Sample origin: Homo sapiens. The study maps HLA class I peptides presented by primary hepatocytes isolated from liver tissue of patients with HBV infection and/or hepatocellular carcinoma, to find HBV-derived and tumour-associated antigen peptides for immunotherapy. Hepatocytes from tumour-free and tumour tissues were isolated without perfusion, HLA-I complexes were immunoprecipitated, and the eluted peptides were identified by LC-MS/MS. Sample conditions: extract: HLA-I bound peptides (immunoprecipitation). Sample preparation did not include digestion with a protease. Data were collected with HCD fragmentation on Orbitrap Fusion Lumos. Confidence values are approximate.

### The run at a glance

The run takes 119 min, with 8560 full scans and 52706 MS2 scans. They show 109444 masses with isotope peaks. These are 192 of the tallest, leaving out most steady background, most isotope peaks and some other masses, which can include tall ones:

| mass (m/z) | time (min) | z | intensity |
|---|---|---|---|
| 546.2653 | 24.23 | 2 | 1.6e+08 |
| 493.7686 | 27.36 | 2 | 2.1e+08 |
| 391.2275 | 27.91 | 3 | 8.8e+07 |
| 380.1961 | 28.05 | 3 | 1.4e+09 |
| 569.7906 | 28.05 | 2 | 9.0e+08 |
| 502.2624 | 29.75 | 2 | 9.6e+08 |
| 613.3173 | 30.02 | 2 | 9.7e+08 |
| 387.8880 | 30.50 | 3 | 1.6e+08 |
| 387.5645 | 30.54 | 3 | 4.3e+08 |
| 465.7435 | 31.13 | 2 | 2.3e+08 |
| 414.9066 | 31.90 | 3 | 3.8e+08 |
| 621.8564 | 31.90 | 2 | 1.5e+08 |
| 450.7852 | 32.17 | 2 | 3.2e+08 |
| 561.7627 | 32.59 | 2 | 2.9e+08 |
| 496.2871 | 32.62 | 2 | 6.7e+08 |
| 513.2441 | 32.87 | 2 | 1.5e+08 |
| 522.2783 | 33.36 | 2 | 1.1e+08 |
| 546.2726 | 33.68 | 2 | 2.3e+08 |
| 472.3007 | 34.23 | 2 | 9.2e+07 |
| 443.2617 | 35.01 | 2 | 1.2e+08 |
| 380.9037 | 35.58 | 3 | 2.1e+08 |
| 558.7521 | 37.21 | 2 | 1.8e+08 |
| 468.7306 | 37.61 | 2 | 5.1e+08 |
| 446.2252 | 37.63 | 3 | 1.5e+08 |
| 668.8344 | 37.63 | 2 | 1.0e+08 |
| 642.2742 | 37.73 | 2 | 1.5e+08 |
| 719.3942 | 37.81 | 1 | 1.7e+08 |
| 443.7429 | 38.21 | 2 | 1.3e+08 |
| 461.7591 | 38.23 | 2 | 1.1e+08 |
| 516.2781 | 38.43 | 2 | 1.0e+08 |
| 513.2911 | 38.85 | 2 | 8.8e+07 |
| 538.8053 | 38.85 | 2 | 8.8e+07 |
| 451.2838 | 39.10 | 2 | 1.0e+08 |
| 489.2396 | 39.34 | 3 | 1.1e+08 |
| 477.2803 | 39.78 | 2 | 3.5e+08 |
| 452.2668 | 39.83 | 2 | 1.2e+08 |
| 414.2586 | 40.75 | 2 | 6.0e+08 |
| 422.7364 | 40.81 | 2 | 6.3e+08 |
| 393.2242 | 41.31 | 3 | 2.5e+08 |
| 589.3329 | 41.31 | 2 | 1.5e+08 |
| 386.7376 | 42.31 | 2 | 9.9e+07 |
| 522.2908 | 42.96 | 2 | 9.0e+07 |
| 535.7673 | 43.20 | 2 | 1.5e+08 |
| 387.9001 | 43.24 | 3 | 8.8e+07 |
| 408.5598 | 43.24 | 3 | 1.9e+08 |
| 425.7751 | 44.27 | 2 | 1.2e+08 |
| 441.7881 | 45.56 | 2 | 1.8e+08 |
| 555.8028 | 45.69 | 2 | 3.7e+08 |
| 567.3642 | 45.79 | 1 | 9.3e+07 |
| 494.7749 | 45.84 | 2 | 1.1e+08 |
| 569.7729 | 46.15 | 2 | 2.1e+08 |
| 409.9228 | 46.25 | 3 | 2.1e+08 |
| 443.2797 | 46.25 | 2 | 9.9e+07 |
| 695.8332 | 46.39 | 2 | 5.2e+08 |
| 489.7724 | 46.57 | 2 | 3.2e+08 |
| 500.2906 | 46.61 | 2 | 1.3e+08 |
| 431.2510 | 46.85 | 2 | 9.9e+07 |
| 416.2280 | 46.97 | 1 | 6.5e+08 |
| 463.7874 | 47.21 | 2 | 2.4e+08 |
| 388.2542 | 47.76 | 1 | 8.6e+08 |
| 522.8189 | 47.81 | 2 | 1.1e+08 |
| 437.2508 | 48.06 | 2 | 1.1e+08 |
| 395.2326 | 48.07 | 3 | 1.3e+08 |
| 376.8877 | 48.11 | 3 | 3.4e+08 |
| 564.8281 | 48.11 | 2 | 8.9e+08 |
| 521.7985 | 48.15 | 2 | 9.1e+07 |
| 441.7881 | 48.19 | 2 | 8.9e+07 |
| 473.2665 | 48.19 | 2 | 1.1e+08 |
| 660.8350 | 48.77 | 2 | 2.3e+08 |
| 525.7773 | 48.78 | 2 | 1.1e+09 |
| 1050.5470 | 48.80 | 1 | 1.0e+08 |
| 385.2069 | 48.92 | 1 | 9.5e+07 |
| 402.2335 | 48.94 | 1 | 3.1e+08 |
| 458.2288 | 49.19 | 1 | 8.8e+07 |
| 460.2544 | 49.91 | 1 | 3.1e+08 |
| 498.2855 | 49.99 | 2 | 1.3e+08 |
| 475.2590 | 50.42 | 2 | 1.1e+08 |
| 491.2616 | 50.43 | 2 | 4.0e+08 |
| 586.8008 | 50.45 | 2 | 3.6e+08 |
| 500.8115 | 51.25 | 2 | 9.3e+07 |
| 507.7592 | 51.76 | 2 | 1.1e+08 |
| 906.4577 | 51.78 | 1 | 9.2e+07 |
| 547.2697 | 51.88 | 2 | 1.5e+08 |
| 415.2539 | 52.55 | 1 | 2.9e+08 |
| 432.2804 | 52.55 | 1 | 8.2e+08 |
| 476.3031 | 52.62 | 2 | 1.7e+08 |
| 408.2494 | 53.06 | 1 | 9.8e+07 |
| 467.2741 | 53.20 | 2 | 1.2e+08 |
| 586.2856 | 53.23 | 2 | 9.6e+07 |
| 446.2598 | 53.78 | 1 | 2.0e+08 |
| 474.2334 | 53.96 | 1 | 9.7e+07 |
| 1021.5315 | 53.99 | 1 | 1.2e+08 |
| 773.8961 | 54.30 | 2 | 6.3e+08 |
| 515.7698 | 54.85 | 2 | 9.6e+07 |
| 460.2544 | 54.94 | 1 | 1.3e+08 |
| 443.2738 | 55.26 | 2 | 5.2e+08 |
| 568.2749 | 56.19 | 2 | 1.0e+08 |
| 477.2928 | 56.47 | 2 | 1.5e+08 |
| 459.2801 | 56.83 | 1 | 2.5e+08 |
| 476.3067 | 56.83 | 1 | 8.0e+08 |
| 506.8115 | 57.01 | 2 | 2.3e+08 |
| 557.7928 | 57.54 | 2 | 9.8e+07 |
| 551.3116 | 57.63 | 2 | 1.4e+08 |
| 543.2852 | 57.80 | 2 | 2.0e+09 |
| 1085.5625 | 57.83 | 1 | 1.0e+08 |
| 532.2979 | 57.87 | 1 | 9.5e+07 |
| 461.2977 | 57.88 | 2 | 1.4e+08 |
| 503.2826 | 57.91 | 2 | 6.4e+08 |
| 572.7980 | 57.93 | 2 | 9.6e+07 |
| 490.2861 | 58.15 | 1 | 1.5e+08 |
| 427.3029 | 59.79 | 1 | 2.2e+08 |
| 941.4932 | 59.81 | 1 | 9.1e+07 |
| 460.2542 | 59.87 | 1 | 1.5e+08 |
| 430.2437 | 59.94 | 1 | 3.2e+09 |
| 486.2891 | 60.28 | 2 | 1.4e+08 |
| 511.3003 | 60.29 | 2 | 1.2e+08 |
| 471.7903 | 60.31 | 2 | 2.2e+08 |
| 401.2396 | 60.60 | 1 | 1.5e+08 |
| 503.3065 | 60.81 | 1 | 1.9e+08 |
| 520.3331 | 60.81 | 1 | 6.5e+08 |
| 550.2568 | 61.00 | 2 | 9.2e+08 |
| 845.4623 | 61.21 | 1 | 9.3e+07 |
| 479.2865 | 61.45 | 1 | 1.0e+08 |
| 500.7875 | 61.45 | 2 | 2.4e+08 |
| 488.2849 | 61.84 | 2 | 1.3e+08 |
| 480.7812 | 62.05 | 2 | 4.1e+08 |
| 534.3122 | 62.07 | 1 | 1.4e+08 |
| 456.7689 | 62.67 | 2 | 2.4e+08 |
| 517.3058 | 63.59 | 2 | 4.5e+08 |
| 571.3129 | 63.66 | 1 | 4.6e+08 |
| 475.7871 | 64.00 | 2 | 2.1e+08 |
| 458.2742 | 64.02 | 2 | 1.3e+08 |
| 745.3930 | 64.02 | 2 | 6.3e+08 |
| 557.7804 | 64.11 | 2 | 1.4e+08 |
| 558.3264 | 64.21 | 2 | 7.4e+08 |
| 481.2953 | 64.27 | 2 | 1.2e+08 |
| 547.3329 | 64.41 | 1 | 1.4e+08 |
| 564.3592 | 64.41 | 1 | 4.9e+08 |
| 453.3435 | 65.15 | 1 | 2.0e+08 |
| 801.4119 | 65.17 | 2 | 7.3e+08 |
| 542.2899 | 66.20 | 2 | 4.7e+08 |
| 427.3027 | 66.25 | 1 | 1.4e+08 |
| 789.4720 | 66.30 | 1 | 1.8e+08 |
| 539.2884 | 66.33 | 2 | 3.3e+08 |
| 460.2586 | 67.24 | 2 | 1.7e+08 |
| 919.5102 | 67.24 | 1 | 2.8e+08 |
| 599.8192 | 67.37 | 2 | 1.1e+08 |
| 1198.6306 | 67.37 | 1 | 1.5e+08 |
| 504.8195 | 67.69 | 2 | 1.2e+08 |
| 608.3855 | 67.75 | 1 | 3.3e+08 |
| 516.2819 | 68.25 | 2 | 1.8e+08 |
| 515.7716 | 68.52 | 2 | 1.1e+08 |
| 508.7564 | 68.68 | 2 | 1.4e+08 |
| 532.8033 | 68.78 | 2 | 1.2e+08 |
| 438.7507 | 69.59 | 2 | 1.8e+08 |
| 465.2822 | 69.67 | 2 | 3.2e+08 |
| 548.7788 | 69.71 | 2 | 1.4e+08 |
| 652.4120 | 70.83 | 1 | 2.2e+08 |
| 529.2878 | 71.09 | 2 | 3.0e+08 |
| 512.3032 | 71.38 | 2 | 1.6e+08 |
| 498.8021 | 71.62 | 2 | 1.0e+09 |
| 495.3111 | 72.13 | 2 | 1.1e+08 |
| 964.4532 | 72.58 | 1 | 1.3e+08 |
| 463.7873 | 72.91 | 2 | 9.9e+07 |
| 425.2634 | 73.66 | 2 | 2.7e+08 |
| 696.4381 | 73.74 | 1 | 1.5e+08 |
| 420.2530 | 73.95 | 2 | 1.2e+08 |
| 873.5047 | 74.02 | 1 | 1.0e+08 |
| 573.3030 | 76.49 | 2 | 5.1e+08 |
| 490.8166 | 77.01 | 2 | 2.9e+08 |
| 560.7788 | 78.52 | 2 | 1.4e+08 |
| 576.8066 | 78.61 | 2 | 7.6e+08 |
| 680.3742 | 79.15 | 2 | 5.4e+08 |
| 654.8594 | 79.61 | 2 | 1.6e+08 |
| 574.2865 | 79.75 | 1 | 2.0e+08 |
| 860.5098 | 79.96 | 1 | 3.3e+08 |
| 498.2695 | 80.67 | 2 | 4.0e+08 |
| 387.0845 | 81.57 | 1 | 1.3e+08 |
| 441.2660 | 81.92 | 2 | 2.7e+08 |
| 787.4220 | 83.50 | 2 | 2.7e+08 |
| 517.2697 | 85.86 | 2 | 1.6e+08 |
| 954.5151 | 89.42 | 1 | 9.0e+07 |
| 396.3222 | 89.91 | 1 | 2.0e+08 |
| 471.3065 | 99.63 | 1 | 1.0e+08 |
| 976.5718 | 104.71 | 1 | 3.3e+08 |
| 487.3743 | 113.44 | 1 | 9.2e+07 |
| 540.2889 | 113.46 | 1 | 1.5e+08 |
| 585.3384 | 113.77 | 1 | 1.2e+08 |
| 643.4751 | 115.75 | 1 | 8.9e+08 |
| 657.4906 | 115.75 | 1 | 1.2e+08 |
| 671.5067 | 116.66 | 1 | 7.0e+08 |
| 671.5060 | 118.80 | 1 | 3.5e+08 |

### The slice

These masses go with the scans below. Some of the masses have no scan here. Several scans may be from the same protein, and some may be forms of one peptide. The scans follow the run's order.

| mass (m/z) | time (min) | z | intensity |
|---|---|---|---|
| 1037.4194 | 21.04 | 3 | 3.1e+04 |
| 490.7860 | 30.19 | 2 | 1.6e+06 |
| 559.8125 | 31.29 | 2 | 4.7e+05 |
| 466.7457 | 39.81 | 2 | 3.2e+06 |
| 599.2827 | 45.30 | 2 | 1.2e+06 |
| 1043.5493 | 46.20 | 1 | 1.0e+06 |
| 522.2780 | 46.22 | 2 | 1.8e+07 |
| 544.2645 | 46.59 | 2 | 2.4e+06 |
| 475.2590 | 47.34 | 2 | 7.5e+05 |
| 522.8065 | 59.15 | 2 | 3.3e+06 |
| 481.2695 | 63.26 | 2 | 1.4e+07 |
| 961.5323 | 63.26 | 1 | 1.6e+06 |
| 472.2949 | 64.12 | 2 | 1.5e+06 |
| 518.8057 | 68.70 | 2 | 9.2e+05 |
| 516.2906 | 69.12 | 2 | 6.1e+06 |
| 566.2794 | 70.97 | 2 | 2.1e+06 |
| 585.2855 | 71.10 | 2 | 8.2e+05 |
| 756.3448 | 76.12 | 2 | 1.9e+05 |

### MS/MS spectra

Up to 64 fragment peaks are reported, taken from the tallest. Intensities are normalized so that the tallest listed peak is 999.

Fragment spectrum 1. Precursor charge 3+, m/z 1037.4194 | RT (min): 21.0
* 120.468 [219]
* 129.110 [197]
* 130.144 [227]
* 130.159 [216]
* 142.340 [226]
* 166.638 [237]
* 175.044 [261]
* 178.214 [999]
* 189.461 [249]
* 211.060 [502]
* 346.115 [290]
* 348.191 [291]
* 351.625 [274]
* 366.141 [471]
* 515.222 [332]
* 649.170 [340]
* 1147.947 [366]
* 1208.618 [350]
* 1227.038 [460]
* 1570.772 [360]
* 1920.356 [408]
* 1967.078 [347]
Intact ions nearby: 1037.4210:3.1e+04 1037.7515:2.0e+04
Peptide: unknown

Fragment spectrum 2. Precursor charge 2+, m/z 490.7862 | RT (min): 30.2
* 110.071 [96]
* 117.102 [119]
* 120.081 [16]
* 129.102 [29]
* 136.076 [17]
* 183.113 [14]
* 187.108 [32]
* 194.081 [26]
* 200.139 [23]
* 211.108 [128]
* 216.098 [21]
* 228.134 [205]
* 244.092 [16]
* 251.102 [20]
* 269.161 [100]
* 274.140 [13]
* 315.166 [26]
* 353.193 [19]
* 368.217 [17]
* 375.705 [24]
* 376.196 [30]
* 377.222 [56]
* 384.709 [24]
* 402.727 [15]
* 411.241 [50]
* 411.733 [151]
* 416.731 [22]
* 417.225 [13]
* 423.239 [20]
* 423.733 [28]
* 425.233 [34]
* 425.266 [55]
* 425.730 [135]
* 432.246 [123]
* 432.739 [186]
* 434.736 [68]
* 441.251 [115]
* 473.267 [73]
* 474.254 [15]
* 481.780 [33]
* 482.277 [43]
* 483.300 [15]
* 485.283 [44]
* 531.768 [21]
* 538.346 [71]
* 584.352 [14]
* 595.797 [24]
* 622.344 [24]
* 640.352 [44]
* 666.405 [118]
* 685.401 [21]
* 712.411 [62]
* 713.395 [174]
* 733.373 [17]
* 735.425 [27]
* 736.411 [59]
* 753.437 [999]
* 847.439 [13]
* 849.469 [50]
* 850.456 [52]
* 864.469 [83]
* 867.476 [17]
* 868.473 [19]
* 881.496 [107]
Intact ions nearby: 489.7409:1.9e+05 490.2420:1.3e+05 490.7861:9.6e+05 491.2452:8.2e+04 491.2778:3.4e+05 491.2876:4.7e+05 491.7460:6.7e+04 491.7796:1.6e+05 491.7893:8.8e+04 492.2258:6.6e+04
Peptide: VQSQLRHI - 0.99
Protein: Protein transport protein Sec23B (SEC23B, Q15437)
Explained peaks: imm. H = 110.071, a2 = 200.139, b2-NH3 = 211.108, internal QS = 216.098, b2 = 228.134, y2 = 269.161, b3 = 315.166, y6-H2O++ = 368.217, y6++ = 377.222, y3 = 425.266, y7-H2O++ = 432.246, y7-NH3++ = 432.739, y7++ = 441.251, precursor-H2O++ = 481.780, precursor-NH3++ = 482.277, internal SQLR = 485.283, y4 = 538.346, y5 = 666.405, b6 = 712.411, y6-H2O = 735.425, y6-NH3 = 736.411, y6 = 753.437, b7 = 849.469, y7-NH3 = 864.469, y7 = 881.496

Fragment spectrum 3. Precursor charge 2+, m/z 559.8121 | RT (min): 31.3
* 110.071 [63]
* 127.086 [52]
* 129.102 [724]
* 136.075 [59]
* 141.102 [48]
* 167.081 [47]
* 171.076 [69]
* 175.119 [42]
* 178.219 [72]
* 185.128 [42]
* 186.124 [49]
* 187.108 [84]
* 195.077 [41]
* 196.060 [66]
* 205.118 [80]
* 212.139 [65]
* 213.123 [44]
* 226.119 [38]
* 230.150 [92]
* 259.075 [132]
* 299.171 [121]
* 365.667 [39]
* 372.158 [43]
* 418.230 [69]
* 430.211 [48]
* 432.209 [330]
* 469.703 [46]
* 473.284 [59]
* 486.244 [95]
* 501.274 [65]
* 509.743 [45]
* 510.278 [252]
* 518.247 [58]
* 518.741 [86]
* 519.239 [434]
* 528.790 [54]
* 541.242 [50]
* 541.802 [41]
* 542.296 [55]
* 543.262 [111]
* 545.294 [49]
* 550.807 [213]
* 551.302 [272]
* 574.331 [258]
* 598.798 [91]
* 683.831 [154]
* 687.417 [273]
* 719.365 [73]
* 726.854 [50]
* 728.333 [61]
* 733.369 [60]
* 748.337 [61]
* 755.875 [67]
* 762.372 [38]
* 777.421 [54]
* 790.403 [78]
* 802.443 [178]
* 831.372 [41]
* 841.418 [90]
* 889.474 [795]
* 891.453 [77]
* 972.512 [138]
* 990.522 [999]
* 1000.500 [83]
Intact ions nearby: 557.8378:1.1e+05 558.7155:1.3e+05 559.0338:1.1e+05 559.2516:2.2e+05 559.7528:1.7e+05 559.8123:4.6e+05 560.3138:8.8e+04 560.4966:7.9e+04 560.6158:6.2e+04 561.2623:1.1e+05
Peptide: KTSDITQARV - 0.99
Protein: Interferon regulatory factor 2 (IRF2, P14316)
Explained peaks: b2-H2O = 212.139, b2-NH3 = 213.123, b2 = 230.150, b3-H2O = 299.171, b4 = 432.209, y4 = 473.284, b9++ = 501.274, b5 = 545.294, precursor-H2O++ = 550.807, precursor-NH3++ = 551.302, y5 = 574.331, y6 = 687.417, y7 = 802.443, y8 = 889.474, y9-H2O = 972.512, y9 = 990.522

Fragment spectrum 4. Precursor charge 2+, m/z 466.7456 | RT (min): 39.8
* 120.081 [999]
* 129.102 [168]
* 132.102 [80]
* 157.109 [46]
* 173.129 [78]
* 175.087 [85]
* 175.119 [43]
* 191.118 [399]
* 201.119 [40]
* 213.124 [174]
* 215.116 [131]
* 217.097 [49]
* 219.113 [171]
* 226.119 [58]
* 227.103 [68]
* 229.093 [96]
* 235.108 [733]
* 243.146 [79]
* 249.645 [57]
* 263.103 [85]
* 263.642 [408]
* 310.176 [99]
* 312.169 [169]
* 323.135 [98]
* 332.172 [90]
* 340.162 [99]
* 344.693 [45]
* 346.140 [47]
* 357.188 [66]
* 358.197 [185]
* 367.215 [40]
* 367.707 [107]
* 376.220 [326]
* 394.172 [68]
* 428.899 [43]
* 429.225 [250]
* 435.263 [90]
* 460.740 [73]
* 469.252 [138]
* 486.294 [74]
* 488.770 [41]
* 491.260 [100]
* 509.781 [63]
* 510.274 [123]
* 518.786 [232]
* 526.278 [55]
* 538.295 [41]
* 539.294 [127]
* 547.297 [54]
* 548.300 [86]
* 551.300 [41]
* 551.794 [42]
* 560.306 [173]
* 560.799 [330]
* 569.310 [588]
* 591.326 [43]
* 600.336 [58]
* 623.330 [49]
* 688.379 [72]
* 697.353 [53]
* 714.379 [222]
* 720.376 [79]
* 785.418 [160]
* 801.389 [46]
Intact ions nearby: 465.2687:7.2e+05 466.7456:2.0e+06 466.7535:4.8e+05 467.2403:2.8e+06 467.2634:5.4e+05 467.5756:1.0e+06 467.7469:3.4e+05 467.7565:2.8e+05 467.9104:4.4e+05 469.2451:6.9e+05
Peptide: FANNKPEI - 0.99
Protein: Dystrophin (DMD, P11532)
Explained peaks: imm. F = 120.081, y1 = 132.102, a2 = 191.118, b2 = 219.113, internal NNK = 357.188, y3 = 358.197, y4 = 486.294, y5 = 600.336, y6-NH3 = 697.353, y6 = 714.379, y7 = 785.418, b7 = 801.389

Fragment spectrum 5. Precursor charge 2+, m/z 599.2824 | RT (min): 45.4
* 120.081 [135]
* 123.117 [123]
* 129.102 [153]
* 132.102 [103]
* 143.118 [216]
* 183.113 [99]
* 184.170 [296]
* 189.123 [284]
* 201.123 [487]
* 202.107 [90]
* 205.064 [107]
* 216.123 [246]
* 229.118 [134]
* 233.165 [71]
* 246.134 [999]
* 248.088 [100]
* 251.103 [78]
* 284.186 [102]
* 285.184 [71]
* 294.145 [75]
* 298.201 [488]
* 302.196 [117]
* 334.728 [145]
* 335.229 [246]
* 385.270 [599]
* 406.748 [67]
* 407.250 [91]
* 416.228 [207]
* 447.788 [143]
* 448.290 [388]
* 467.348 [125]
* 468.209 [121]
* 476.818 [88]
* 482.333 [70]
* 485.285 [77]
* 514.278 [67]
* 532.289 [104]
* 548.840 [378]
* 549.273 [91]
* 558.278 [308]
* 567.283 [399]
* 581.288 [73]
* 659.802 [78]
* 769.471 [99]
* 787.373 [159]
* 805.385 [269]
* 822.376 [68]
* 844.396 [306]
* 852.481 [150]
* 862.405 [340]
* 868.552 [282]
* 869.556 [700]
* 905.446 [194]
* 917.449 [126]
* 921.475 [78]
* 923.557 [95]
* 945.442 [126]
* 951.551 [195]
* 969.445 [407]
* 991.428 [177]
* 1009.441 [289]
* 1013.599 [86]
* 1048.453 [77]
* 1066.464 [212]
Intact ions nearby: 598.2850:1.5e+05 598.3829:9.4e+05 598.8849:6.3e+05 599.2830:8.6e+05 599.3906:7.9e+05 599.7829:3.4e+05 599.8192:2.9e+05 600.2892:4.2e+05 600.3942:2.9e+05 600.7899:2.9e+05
Peptide: EVFRSGEGM(+15.99)GI - 0.99
Protein: Pyruvate carboxylase, mitochondrial (PC, P11498)
Explained peaks: imm. F = 120.081, y1 = 132.102, y2 = 189.123, a2 = 201.123, b2 = 229.118, b4-H2O = 514.278, b4 = 532.289, precursor-CH4SO++ = 567.283, b7-H2O = 787.373, b7 = 805.385, y8 = 822.376, b8-H2O = 844.396, b8 = 862.405, y9-CH4SO = 905.446, b9-CH4SO = 945.442, y9 = 969.445, b9-H2O = 991.428, b9 = 1009.441, b10-H2O = 1048.453, b10 = 1066.464

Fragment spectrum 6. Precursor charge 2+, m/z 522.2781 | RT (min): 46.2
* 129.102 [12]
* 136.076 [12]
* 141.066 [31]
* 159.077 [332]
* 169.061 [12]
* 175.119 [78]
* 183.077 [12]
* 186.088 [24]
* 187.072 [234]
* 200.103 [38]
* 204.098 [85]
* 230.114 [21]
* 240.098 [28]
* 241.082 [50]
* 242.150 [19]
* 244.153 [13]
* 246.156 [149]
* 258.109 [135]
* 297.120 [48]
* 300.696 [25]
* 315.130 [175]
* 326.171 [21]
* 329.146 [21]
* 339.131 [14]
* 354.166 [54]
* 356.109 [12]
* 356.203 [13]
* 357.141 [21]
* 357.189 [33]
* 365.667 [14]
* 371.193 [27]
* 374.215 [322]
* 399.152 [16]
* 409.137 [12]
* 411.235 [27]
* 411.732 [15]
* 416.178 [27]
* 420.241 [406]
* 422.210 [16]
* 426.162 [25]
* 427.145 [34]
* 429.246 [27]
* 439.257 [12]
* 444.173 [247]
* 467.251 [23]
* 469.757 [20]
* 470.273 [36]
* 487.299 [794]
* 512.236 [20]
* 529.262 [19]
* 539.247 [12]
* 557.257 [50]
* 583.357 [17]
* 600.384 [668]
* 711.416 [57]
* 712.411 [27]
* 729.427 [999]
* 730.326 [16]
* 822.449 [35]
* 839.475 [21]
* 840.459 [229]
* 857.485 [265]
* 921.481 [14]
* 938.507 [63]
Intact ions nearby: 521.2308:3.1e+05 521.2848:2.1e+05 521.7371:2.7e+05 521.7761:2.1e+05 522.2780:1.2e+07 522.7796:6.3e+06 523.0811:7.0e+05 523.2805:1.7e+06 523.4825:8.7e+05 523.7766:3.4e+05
Peptide: DAQEILQAR - 0.99
Protein: Protein transport protein Sec23B (SEC23B, Q15437)
Explained peaks: a2 = 159.077, b2-H2O = 169.061, y1 = 175.119, b2 = 187.072, internal AQ = 200.103, internal QE-CO = 230.114, internal QE-H2O = 240.098, internal LQ = 242.150, y4++ = 244.153, y2 = 246.156, internal QE = 258.109, b3-H2O = 297.120, y5++ = 300.696, b3 = 315.130, internal AQE = 329.146, y3-H2O = 356.203, y3-NH3 = 357.189, internal QEI = 371.193, y3 = 374.215, a4 = 416.178, y7-H2O++ = 420.241, b4-H2O = 426.162, b4-NH3 = 427.145, y7++ = 429.246, b4 = 444.173, y4-NH3 = 470.273, y4 = 487.299, a5 = 529.262, b5-H2O = 539.247, b5 = 557.257, y5-NH3 = 583.357, y5 = 600.384, y6-H2O = 711.416, y6 = 729.427, y7-H2O = 839.475, y7-NH3 = 840.459, y7 = 857.485

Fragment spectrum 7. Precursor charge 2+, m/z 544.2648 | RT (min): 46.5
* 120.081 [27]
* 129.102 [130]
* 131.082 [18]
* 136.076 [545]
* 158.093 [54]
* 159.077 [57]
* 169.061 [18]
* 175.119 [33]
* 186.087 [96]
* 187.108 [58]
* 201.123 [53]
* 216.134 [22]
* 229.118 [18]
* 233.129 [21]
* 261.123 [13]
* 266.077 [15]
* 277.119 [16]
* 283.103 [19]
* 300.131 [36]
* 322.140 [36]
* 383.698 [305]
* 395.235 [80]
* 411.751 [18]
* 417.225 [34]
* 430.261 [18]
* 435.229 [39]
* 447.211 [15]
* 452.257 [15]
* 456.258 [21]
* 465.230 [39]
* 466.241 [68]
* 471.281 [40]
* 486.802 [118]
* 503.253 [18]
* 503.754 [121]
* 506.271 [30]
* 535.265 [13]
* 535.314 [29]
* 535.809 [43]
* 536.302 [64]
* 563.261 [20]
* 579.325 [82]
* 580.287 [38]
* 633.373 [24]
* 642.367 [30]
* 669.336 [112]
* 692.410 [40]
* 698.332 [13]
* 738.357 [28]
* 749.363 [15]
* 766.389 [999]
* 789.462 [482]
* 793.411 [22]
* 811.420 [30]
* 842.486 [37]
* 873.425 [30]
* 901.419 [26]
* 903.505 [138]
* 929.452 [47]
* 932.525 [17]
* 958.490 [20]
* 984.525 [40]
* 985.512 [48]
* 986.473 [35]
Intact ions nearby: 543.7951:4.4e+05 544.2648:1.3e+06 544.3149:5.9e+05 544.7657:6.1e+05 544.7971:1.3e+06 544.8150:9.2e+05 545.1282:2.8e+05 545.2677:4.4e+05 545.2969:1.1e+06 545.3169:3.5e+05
Peptide: TGYPYRYPA - 0.99
Protein: Alpha-adducin (ADD1, P35611)
Explained peaks: a2 = 131.082, imm. Y = 136.076, b2 = 159.077, y2 = 187.108, internal YP-CO = 233.129, internal YP = 261.123, b3 = 322.140, y6++ = 383.698, internal PYR = 417.225, y7++ = 465.230, y4 = 506.271, internal YPYR = 580.287, y5 = 669.336, b6 = 738.357, y6-NH3 = 749.363, y6 = 766.389, a7 = 873.425, b7 = 901.419, y7 = 929.452, y8 = 986.473
Probably mixed in: NANPLIYQR, 2+, precursor 544.80. Ions: y1 = 175.119, b2 = 186.087, b3 = 300.131, y3 = 466.241, y4 = 579.325, y5 = 692.410, y6 = 789.462, y7 = 903.505

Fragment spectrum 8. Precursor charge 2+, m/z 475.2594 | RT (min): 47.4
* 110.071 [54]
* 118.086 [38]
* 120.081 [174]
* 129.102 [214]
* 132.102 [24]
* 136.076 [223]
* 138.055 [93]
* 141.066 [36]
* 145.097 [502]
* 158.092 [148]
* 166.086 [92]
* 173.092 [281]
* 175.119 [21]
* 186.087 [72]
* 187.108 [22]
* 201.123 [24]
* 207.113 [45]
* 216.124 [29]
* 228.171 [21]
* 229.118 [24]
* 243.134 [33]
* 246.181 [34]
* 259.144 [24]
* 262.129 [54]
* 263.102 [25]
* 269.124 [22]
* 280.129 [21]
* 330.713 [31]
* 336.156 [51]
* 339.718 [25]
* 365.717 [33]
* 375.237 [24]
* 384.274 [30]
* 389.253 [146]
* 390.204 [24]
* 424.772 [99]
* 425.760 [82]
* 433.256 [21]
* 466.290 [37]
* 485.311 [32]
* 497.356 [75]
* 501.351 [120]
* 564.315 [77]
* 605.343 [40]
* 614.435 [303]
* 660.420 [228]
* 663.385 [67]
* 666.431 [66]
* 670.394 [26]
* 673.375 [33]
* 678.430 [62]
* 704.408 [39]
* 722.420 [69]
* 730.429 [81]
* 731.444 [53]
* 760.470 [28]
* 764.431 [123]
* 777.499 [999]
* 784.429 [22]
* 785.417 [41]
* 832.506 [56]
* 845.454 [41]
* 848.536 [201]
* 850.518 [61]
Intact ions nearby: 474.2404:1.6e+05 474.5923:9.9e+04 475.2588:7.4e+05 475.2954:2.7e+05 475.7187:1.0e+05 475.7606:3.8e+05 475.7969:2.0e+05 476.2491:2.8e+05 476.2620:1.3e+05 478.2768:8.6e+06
Peptide: NATVKGVNF - 0.99
Protein: DDB1- and CUL4-associated factor 8 (DCAF8, Q5TAQ9)
Explained peaks: imm. F = 120.081, a2 = 158.092, y1 = 166.086, b2 = 186.087, y2-NH3 = 263.102, b3-H2O = 269.124, y2 = 280.129, y5 = 564.315, y6 = 663.385, b7 = 670.394, y7 = 764.431, b8 = 784.429
Probably mixed in: TAYIRVKV, 2+, precursor 475.30. Ions: y1 = 118.086, b2 = 173.092, y2 = 246.181, b3 = 336.156, y4 = 501.351, b5 = 605.343, y5 = 614.435, b6 = 704.408, y6 = 777.499, b7 = 832.506, y7 = 848.536

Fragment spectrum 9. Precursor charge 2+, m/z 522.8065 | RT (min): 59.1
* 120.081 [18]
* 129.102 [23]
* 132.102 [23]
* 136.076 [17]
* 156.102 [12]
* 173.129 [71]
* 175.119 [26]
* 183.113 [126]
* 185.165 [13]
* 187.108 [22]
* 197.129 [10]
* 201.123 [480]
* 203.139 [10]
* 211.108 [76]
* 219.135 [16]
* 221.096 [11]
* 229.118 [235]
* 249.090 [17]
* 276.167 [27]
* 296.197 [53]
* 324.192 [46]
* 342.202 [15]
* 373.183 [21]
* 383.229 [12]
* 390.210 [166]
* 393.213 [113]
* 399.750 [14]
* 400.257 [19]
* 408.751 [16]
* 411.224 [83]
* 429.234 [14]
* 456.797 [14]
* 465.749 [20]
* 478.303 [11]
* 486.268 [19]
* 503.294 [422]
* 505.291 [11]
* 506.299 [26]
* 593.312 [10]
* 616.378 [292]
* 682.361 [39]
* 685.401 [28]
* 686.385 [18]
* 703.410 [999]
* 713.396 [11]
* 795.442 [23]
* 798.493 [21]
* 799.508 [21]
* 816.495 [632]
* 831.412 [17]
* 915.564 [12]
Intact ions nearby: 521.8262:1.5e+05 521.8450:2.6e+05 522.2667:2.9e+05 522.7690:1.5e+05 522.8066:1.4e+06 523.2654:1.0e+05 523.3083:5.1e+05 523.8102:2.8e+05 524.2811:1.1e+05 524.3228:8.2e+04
Peptide: EVISLINTR - 0.99
Protein: FAS-associated factor 2 (FAF2, Q96CS3)
Explained peaks: y1 = 175.119, a2 = 201.123, b2-H2O = 211.108, b2 = 229.118, y2 = 276.167, b3-H2O = 324.192, b3 = 342.202, y3-NH3 = 373.183, y3 = 390.210, y7-H2O++ = 399.750, y7++ = 408.751, b4-H2O = 411.224, b4 = 429.234, y4-NH3 = 486.268, y4 = 503.294, y5 = 616.378, y6-H2O = 685.401, y6-NH3 = 686.385, y6 = 703.410, y7 = 816.495, y8 = 915.564

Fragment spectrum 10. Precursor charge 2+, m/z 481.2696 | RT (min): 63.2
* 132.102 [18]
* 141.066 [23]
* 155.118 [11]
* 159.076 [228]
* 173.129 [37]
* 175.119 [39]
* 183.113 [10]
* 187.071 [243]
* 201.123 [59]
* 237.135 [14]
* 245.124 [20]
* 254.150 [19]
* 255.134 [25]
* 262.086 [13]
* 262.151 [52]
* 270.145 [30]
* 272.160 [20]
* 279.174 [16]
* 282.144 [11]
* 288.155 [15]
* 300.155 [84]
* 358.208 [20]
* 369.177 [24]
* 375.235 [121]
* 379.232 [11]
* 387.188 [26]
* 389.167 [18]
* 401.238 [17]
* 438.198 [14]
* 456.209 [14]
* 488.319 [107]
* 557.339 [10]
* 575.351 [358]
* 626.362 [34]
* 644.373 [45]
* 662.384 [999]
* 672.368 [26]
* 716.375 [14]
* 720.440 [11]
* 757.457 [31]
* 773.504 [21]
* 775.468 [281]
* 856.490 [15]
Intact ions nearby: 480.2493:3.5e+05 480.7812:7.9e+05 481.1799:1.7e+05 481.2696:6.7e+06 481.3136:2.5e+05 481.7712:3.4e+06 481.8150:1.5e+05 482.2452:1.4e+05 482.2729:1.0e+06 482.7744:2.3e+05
Peptide: DALSSIISR - 0.99
Protein: Syntaxin-8 (STX8, Q9UNK0)
Explained peaks: a2 = 159.076, internal LS-CO = 173.129, y1 = 175.119, internal LS-H2O = 183.113, b2 = 187.071, internal LS = 201.123, y2-NH3 = 245.124, y2 = 262.151, internal LSS-H2O = 270.145, a3 = 272.160, y5-H2O++ = 279.174, b3-H2O = 282.144, internal LSS = 288.155, b3 = 300.155, y3-NH3 = 358.208, b4-H2O = 369.177, y3 = 375.235, y7-H2O++ = 379.232, b4 = 387.188, internal LSSI = 401.238, b5-H2O = 456.209, y4 = 488.319, y5-H2O = 557.339, y5 = 575.351, y6-H2O = 644.373, y6 = 662.384, y7-H2O = 757.457, y7 = 775.468

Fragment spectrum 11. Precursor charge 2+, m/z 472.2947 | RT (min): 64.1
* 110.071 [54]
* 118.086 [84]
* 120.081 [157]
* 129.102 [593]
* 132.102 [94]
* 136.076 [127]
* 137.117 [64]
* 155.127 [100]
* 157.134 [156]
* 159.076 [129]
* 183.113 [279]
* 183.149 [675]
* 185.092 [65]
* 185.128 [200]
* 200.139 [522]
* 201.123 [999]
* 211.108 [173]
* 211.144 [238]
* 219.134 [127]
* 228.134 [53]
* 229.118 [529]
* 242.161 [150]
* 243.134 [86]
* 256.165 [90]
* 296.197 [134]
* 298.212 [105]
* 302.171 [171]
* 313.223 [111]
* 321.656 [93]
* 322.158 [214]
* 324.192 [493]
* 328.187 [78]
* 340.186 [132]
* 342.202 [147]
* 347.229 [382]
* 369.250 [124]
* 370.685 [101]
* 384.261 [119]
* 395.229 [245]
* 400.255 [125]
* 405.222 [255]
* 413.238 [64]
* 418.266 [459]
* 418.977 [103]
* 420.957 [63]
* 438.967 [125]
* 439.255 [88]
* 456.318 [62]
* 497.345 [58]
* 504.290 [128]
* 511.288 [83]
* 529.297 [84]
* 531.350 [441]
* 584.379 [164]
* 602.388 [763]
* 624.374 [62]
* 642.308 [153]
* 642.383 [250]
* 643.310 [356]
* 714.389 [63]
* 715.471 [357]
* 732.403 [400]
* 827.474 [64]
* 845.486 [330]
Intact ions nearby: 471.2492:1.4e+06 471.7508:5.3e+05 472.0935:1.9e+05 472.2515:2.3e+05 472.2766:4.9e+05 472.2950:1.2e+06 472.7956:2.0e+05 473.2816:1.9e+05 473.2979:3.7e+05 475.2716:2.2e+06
Peptide: EVIALAKSL - 0.99
Protein: Transcription elongation factor A protein 2 (TCEA2, Q15560)
Explained peaks: y1 = 132.102, internal IA-CO = 157.134, internal IA = 185.128, internal AK = 200.139, a2 = 201.123, b2-H2O = 211.108, y2 = 219.134, b2 = 229.118, internal ALA = 256.165, internal IAL = 298.212, internal LAK = 313.223, b3-H2O = 324.192, b3 = 342.202, y3 = 347.229, internal IALA = 369.250, internal ALAK = 384.261, b4-H2O = 395.229, y4-H2O = 400.255, b4 = 413.238, y4 = 418.266, y5 = 531.350, y6-H2O = 584.379, y6 = 602.388, y7 = 715.471

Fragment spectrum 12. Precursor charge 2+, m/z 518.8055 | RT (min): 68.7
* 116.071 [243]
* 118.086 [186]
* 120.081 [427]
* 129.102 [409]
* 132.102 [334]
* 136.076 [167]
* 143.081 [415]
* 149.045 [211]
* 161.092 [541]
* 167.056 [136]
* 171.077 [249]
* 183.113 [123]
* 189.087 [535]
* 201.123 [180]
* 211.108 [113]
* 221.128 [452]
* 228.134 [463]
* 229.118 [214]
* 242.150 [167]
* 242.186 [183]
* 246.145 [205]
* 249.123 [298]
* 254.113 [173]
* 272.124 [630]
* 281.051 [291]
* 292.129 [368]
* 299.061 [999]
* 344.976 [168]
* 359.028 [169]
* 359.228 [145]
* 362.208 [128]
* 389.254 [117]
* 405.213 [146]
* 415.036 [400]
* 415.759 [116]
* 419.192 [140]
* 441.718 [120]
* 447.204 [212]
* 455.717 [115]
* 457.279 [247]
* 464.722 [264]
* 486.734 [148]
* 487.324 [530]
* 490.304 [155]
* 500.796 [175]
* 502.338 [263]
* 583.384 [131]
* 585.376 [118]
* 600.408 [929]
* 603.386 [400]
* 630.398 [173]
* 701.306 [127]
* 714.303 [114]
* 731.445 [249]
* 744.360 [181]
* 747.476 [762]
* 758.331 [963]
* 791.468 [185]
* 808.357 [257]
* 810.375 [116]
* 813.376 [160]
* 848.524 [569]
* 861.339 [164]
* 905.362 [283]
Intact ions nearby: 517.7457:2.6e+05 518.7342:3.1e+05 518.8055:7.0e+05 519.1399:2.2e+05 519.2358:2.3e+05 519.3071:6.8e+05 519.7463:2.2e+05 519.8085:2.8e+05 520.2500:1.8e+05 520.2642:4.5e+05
Peptide: STTFIKIQV - 0.99
Protein: Cadherin-19 (CDH19, Q9H159)
Explained peaks: y1 = 118.086, imm. F = 120.081, a2 = 161.092, b2-H2O = 171.077, b2 = 189.087, y2-H2O = 228.134, y2-NH3 = 229.118, y2 = 246.145, b3-H2O = 272.124, y3 = 359.228, internal TFI = 362.208, internal FIK = 389.254, y7-H2O++ = 415.759, b4-H2O = 419.192, y4 = 487.324, internal TFIK = 490.304, internal FIKI = 502.338, y5-NH3 = 583.384, y5 = 600.408, y6 = 747.476, b7 = 791.468, y7 = 848.524

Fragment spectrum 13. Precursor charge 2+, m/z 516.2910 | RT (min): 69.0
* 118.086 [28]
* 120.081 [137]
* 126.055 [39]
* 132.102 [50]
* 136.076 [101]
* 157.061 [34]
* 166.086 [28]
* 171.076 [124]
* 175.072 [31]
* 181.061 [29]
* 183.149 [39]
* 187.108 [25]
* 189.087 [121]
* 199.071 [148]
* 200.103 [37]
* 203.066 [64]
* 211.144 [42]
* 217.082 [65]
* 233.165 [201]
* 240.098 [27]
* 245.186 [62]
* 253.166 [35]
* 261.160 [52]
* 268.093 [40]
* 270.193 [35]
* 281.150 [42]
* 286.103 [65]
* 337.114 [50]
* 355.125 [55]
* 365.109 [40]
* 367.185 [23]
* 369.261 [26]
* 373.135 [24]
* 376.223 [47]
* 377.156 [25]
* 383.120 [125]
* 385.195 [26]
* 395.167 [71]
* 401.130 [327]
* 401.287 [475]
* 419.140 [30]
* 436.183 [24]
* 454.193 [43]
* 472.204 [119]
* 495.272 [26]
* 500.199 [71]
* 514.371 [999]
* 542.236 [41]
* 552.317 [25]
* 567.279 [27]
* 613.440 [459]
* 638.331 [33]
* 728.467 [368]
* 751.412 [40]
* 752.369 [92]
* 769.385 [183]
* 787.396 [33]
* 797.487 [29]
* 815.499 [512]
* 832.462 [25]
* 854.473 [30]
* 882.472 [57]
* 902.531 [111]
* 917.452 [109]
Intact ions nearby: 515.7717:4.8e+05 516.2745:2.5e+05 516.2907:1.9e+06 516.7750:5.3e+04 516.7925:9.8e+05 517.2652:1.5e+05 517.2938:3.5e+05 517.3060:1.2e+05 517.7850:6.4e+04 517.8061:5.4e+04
Peptide: ESSDVIRLI - 0.99
Protein: WD40 repeat-containing protein SMU1 (SMU1, Q2TAY7)
Explained peaks: y1 = 132.102, internal SS-H2O = 157.061, internal SS = 175.072, a2 = 189.087, b2-H2O = 199.071, internal SD = 203.066, b2 = 217.082, y2 = 245.186, internal IR = 270.193, b3-H2O = 286.103, internal VIR = 369.261, b7-H2O++ = 385.195, b4-H2O = 401.130, y3 = 401.287, b4 = 419.140, b5-H2O = 500.199, y4 = 514.371, y5 = 613.440, y6 = 728.467, b7-H2O = 769.385, b7 = 787.396, y7-H2O = 797.487, y7 = 815.499, b8-H2O = 882.472, y8 = 902.531

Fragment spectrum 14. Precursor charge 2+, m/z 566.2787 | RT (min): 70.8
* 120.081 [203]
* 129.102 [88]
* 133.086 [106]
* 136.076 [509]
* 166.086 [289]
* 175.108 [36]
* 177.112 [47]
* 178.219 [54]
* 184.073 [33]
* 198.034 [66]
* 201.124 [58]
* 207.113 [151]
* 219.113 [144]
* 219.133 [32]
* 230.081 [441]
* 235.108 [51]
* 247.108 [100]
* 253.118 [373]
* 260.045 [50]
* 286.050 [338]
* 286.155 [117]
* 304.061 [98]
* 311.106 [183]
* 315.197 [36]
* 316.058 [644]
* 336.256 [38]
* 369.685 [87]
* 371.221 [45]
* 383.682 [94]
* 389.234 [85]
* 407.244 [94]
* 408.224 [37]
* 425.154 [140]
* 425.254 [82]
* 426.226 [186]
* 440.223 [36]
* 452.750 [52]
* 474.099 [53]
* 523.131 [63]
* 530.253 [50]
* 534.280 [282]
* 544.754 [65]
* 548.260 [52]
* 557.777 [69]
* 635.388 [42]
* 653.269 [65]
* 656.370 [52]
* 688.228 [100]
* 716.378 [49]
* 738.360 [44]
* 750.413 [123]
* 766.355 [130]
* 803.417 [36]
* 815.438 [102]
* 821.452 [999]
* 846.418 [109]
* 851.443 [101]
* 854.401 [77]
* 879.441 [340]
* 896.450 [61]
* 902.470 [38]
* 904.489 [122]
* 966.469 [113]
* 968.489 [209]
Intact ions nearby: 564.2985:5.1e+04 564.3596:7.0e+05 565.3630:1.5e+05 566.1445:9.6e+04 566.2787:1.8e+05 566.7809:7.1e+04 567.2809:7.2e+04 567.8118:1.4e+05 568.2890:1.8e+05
Peptide: YM(+15.99)ADRLLSF - 0.99
Protein: Cullin-9 (CUL9, Q8IWT3)
Explained peaks: imm. F = 120.081, imm. Y = 136.076, y1 = 166.086, internal LS = 201.124, y2-H2O = 235.108, b2-CH4SO = 247.108, y2 = 253.118, b2 = 311.106, b6++ = 383.682, b7++ = 440.223, precursor-CH4SO++ = 534.280, y5 = 635.388, b5 = 653.269, a6 = 738.360, y6 = 750.413, b6 = 766.355, b7-CH4SO = 815.438, y7 = 821.452, a7 = 851.443, b7 = 879.441, b8-CH4SO = 902.470, y8-CH4SO = 904.489, b8 = 966.469, y8 = 968.489

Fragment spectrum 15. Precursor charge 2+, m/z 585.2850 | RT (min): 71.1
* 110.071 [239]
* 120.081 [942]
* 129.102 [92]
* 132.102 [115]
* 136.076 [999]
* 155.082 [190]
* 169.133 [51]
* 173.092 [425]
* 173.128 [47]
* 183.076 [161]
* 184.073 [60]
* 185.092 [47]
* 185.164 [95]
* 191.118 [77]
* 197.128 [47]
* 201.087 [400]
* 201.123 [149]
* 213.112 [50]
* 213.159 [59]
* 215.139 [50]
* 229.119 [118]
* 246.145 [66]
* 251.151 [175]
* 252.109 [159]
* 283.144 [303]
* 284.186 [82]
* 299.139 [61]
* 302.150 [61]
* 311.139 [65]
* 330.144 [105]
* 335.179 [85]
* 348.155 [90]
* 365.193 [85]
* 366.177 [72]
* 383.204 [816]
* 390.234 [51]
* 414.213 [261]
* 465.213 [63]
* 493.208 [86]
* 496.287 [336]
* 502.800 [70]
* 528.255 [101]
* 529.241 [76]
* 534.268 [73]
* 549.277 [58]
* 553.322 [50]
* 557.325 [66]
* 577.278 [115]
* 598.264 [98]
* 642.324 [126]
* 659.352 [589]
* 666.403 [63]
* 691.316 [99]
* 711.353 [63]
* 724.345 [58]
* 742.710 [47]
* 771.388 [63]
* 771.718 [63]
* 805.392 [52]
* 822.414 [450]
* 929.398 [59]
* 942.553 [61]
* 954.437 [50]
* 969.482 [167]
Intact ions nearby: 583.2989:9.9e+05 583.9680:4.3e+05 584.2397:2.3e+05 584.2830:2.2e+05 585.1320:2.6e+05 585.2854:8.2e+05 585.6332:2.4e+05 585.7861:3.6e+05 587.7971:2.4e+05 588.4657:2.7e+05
Peptide: EAFYYIHNL - 0.99
Protein: Alpha-adducin (ADD1, P35611)
Explained peaks: imm. H = 110.071, imm. F = 120.081, y1 = 132.102, imm. Y = 136.076, a2 = 173.092, b2-H2O = 183.076, b2 = 201.087, y2-NH3 = 229.119, y2 = 246.145, internal IH = 251.151, internal HN = 252.109, internal FY-CO = 283.144, internal FY = 311.139, b3-H2O = 330.144, b3 = 348.155, y3-H2O = 365.193, y3-NH3 = 366.177, y3 = 383.204, internal YIH = 414.213, b4-H2O = 493.208, y4 = 496.287, internal YIHN = 528.255, internal YYIH = 577.278, y5-NH3 = 642.324, y5 = 659.352, y6-NH3 = 805.392, y6 = 822.414, y7 = 969.482

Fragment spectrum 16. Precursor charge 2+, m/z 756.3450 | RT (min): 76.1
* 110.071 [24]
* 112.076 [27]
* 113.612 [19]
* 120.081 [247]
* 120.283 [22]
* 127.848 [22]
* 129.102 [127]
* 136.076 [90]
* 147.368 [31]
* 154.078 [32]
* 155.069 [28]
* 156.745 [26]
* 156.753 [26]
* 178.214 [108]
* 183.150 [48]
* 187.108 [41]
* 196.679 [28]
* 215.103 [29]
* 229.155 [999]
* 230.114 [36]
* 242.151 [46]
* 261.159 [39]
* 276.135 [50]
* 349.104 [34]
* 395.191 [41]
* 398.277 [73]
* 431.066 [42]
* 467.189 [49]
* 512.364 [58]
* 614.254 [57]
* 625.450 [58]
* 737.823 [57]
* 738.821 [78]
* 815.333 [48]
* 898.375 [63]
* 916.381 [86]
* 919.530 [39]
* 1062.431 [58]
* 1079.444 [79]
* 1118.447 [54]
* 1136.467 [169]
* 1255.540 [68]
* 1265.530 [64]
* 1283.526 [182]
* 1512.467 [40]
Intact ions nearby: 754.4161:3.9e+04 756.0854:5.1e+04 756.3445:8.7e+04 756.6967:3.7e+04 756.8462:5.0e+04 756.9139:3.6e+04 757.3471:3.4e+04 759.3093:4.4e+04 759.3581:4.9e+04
Peptide: EAHEFSNTYGFPI - 0.99
Protein: Pyruvate carboxylase, mitochondrial (PC, P11498)
Explained peaks: imm. H = 110.071, imm. F = 120.081, imm. Y = 136.076, y2 = 229.155, b4 = 467.189, b5 = 614.254, b7 = 815.333, b8-H2O = 898.375, b8 = 916.381, b9 = 1079.444, b10-H2O = 1118.447, b10 = 1136.467, a11 = 1255.540, b11-H2O = 1265.530, b11 = 1283.526

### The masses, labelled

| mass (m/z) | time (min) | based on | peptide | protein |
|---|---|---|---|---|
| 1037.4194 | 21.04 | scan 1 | unknown | - |
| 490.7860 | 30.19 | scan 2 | VQSQLRHI | SEC23B |
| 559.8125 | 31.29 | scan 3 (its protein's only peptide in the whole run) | KTSDITQARV | IRF2 (rests on one peptide) |
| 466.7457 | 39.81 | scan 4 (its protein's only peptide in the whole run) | FANNKPEI | DMD (rests on one peptide) |
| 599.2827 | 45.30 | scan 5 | EVFRSGEGM(+15.99)GI | PC |
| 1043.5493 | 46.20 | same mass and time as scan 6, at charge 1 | DAQEILQAR | SEC23B |
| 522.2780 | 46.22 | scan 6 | DAQEILQAR | SEC23B |
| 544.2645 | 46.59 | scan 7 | TGYPYRYPA | ADD1 |
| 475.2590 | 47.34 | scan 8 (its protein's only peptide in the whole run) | NATVKGVNF | DCAF8 (rests on one peptide) |
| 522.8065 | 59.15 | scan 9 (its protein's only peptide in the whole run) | EVISLINTR | FAF2 (rests on one peptide) |
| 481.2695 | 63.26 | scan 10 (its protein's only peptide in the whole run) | DALSSIISR | STX8 (rests on one peptide) |
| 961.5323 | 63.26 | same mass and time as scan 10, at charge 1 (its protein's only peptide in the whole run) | DALSSIISR | STX8 (rests on one peptide) |
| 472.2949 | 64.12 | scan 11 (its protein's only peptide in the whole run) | EVIALAKSL | TCEA2 (rests on one peptide) |
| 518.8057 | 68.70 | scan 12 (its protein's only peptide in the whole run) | STTFIKIQV | CDH19 (rests on one peptide) |
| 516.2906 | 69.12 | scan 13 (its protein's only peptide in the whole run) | ESSDVIRLI | SMU1 (rests on one peptide) |
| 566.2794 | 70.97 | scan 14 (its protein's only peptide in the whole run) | YM(+15.99)ADRLLSF | CUL9 (rests on one peptide) |
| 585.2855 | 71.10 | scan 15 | EAFYYIHNL | ADD1 |
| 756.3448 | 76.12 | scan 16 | EAHEFSNTYGFPI | PC |

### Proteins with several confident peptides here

- Scans 2 and 6: 2 peptides of Protein transport protein Sec23B (SEC23B, Q15437). These scans cover residues 508-515 and 693-701 of its 767 residues.
- Scans 5 and 16: 2 peptides of Pyruvate carboxylase, mitochondrial (PC, P11498). These scans cover residues 179-191 and 395-405 of its 1178 residues.
- Scans 7 and 15: 2 peptides of Alpha-adducin (ADD1, P35611). These scans cover residues 313-321 and 391-399 of its 737 residues.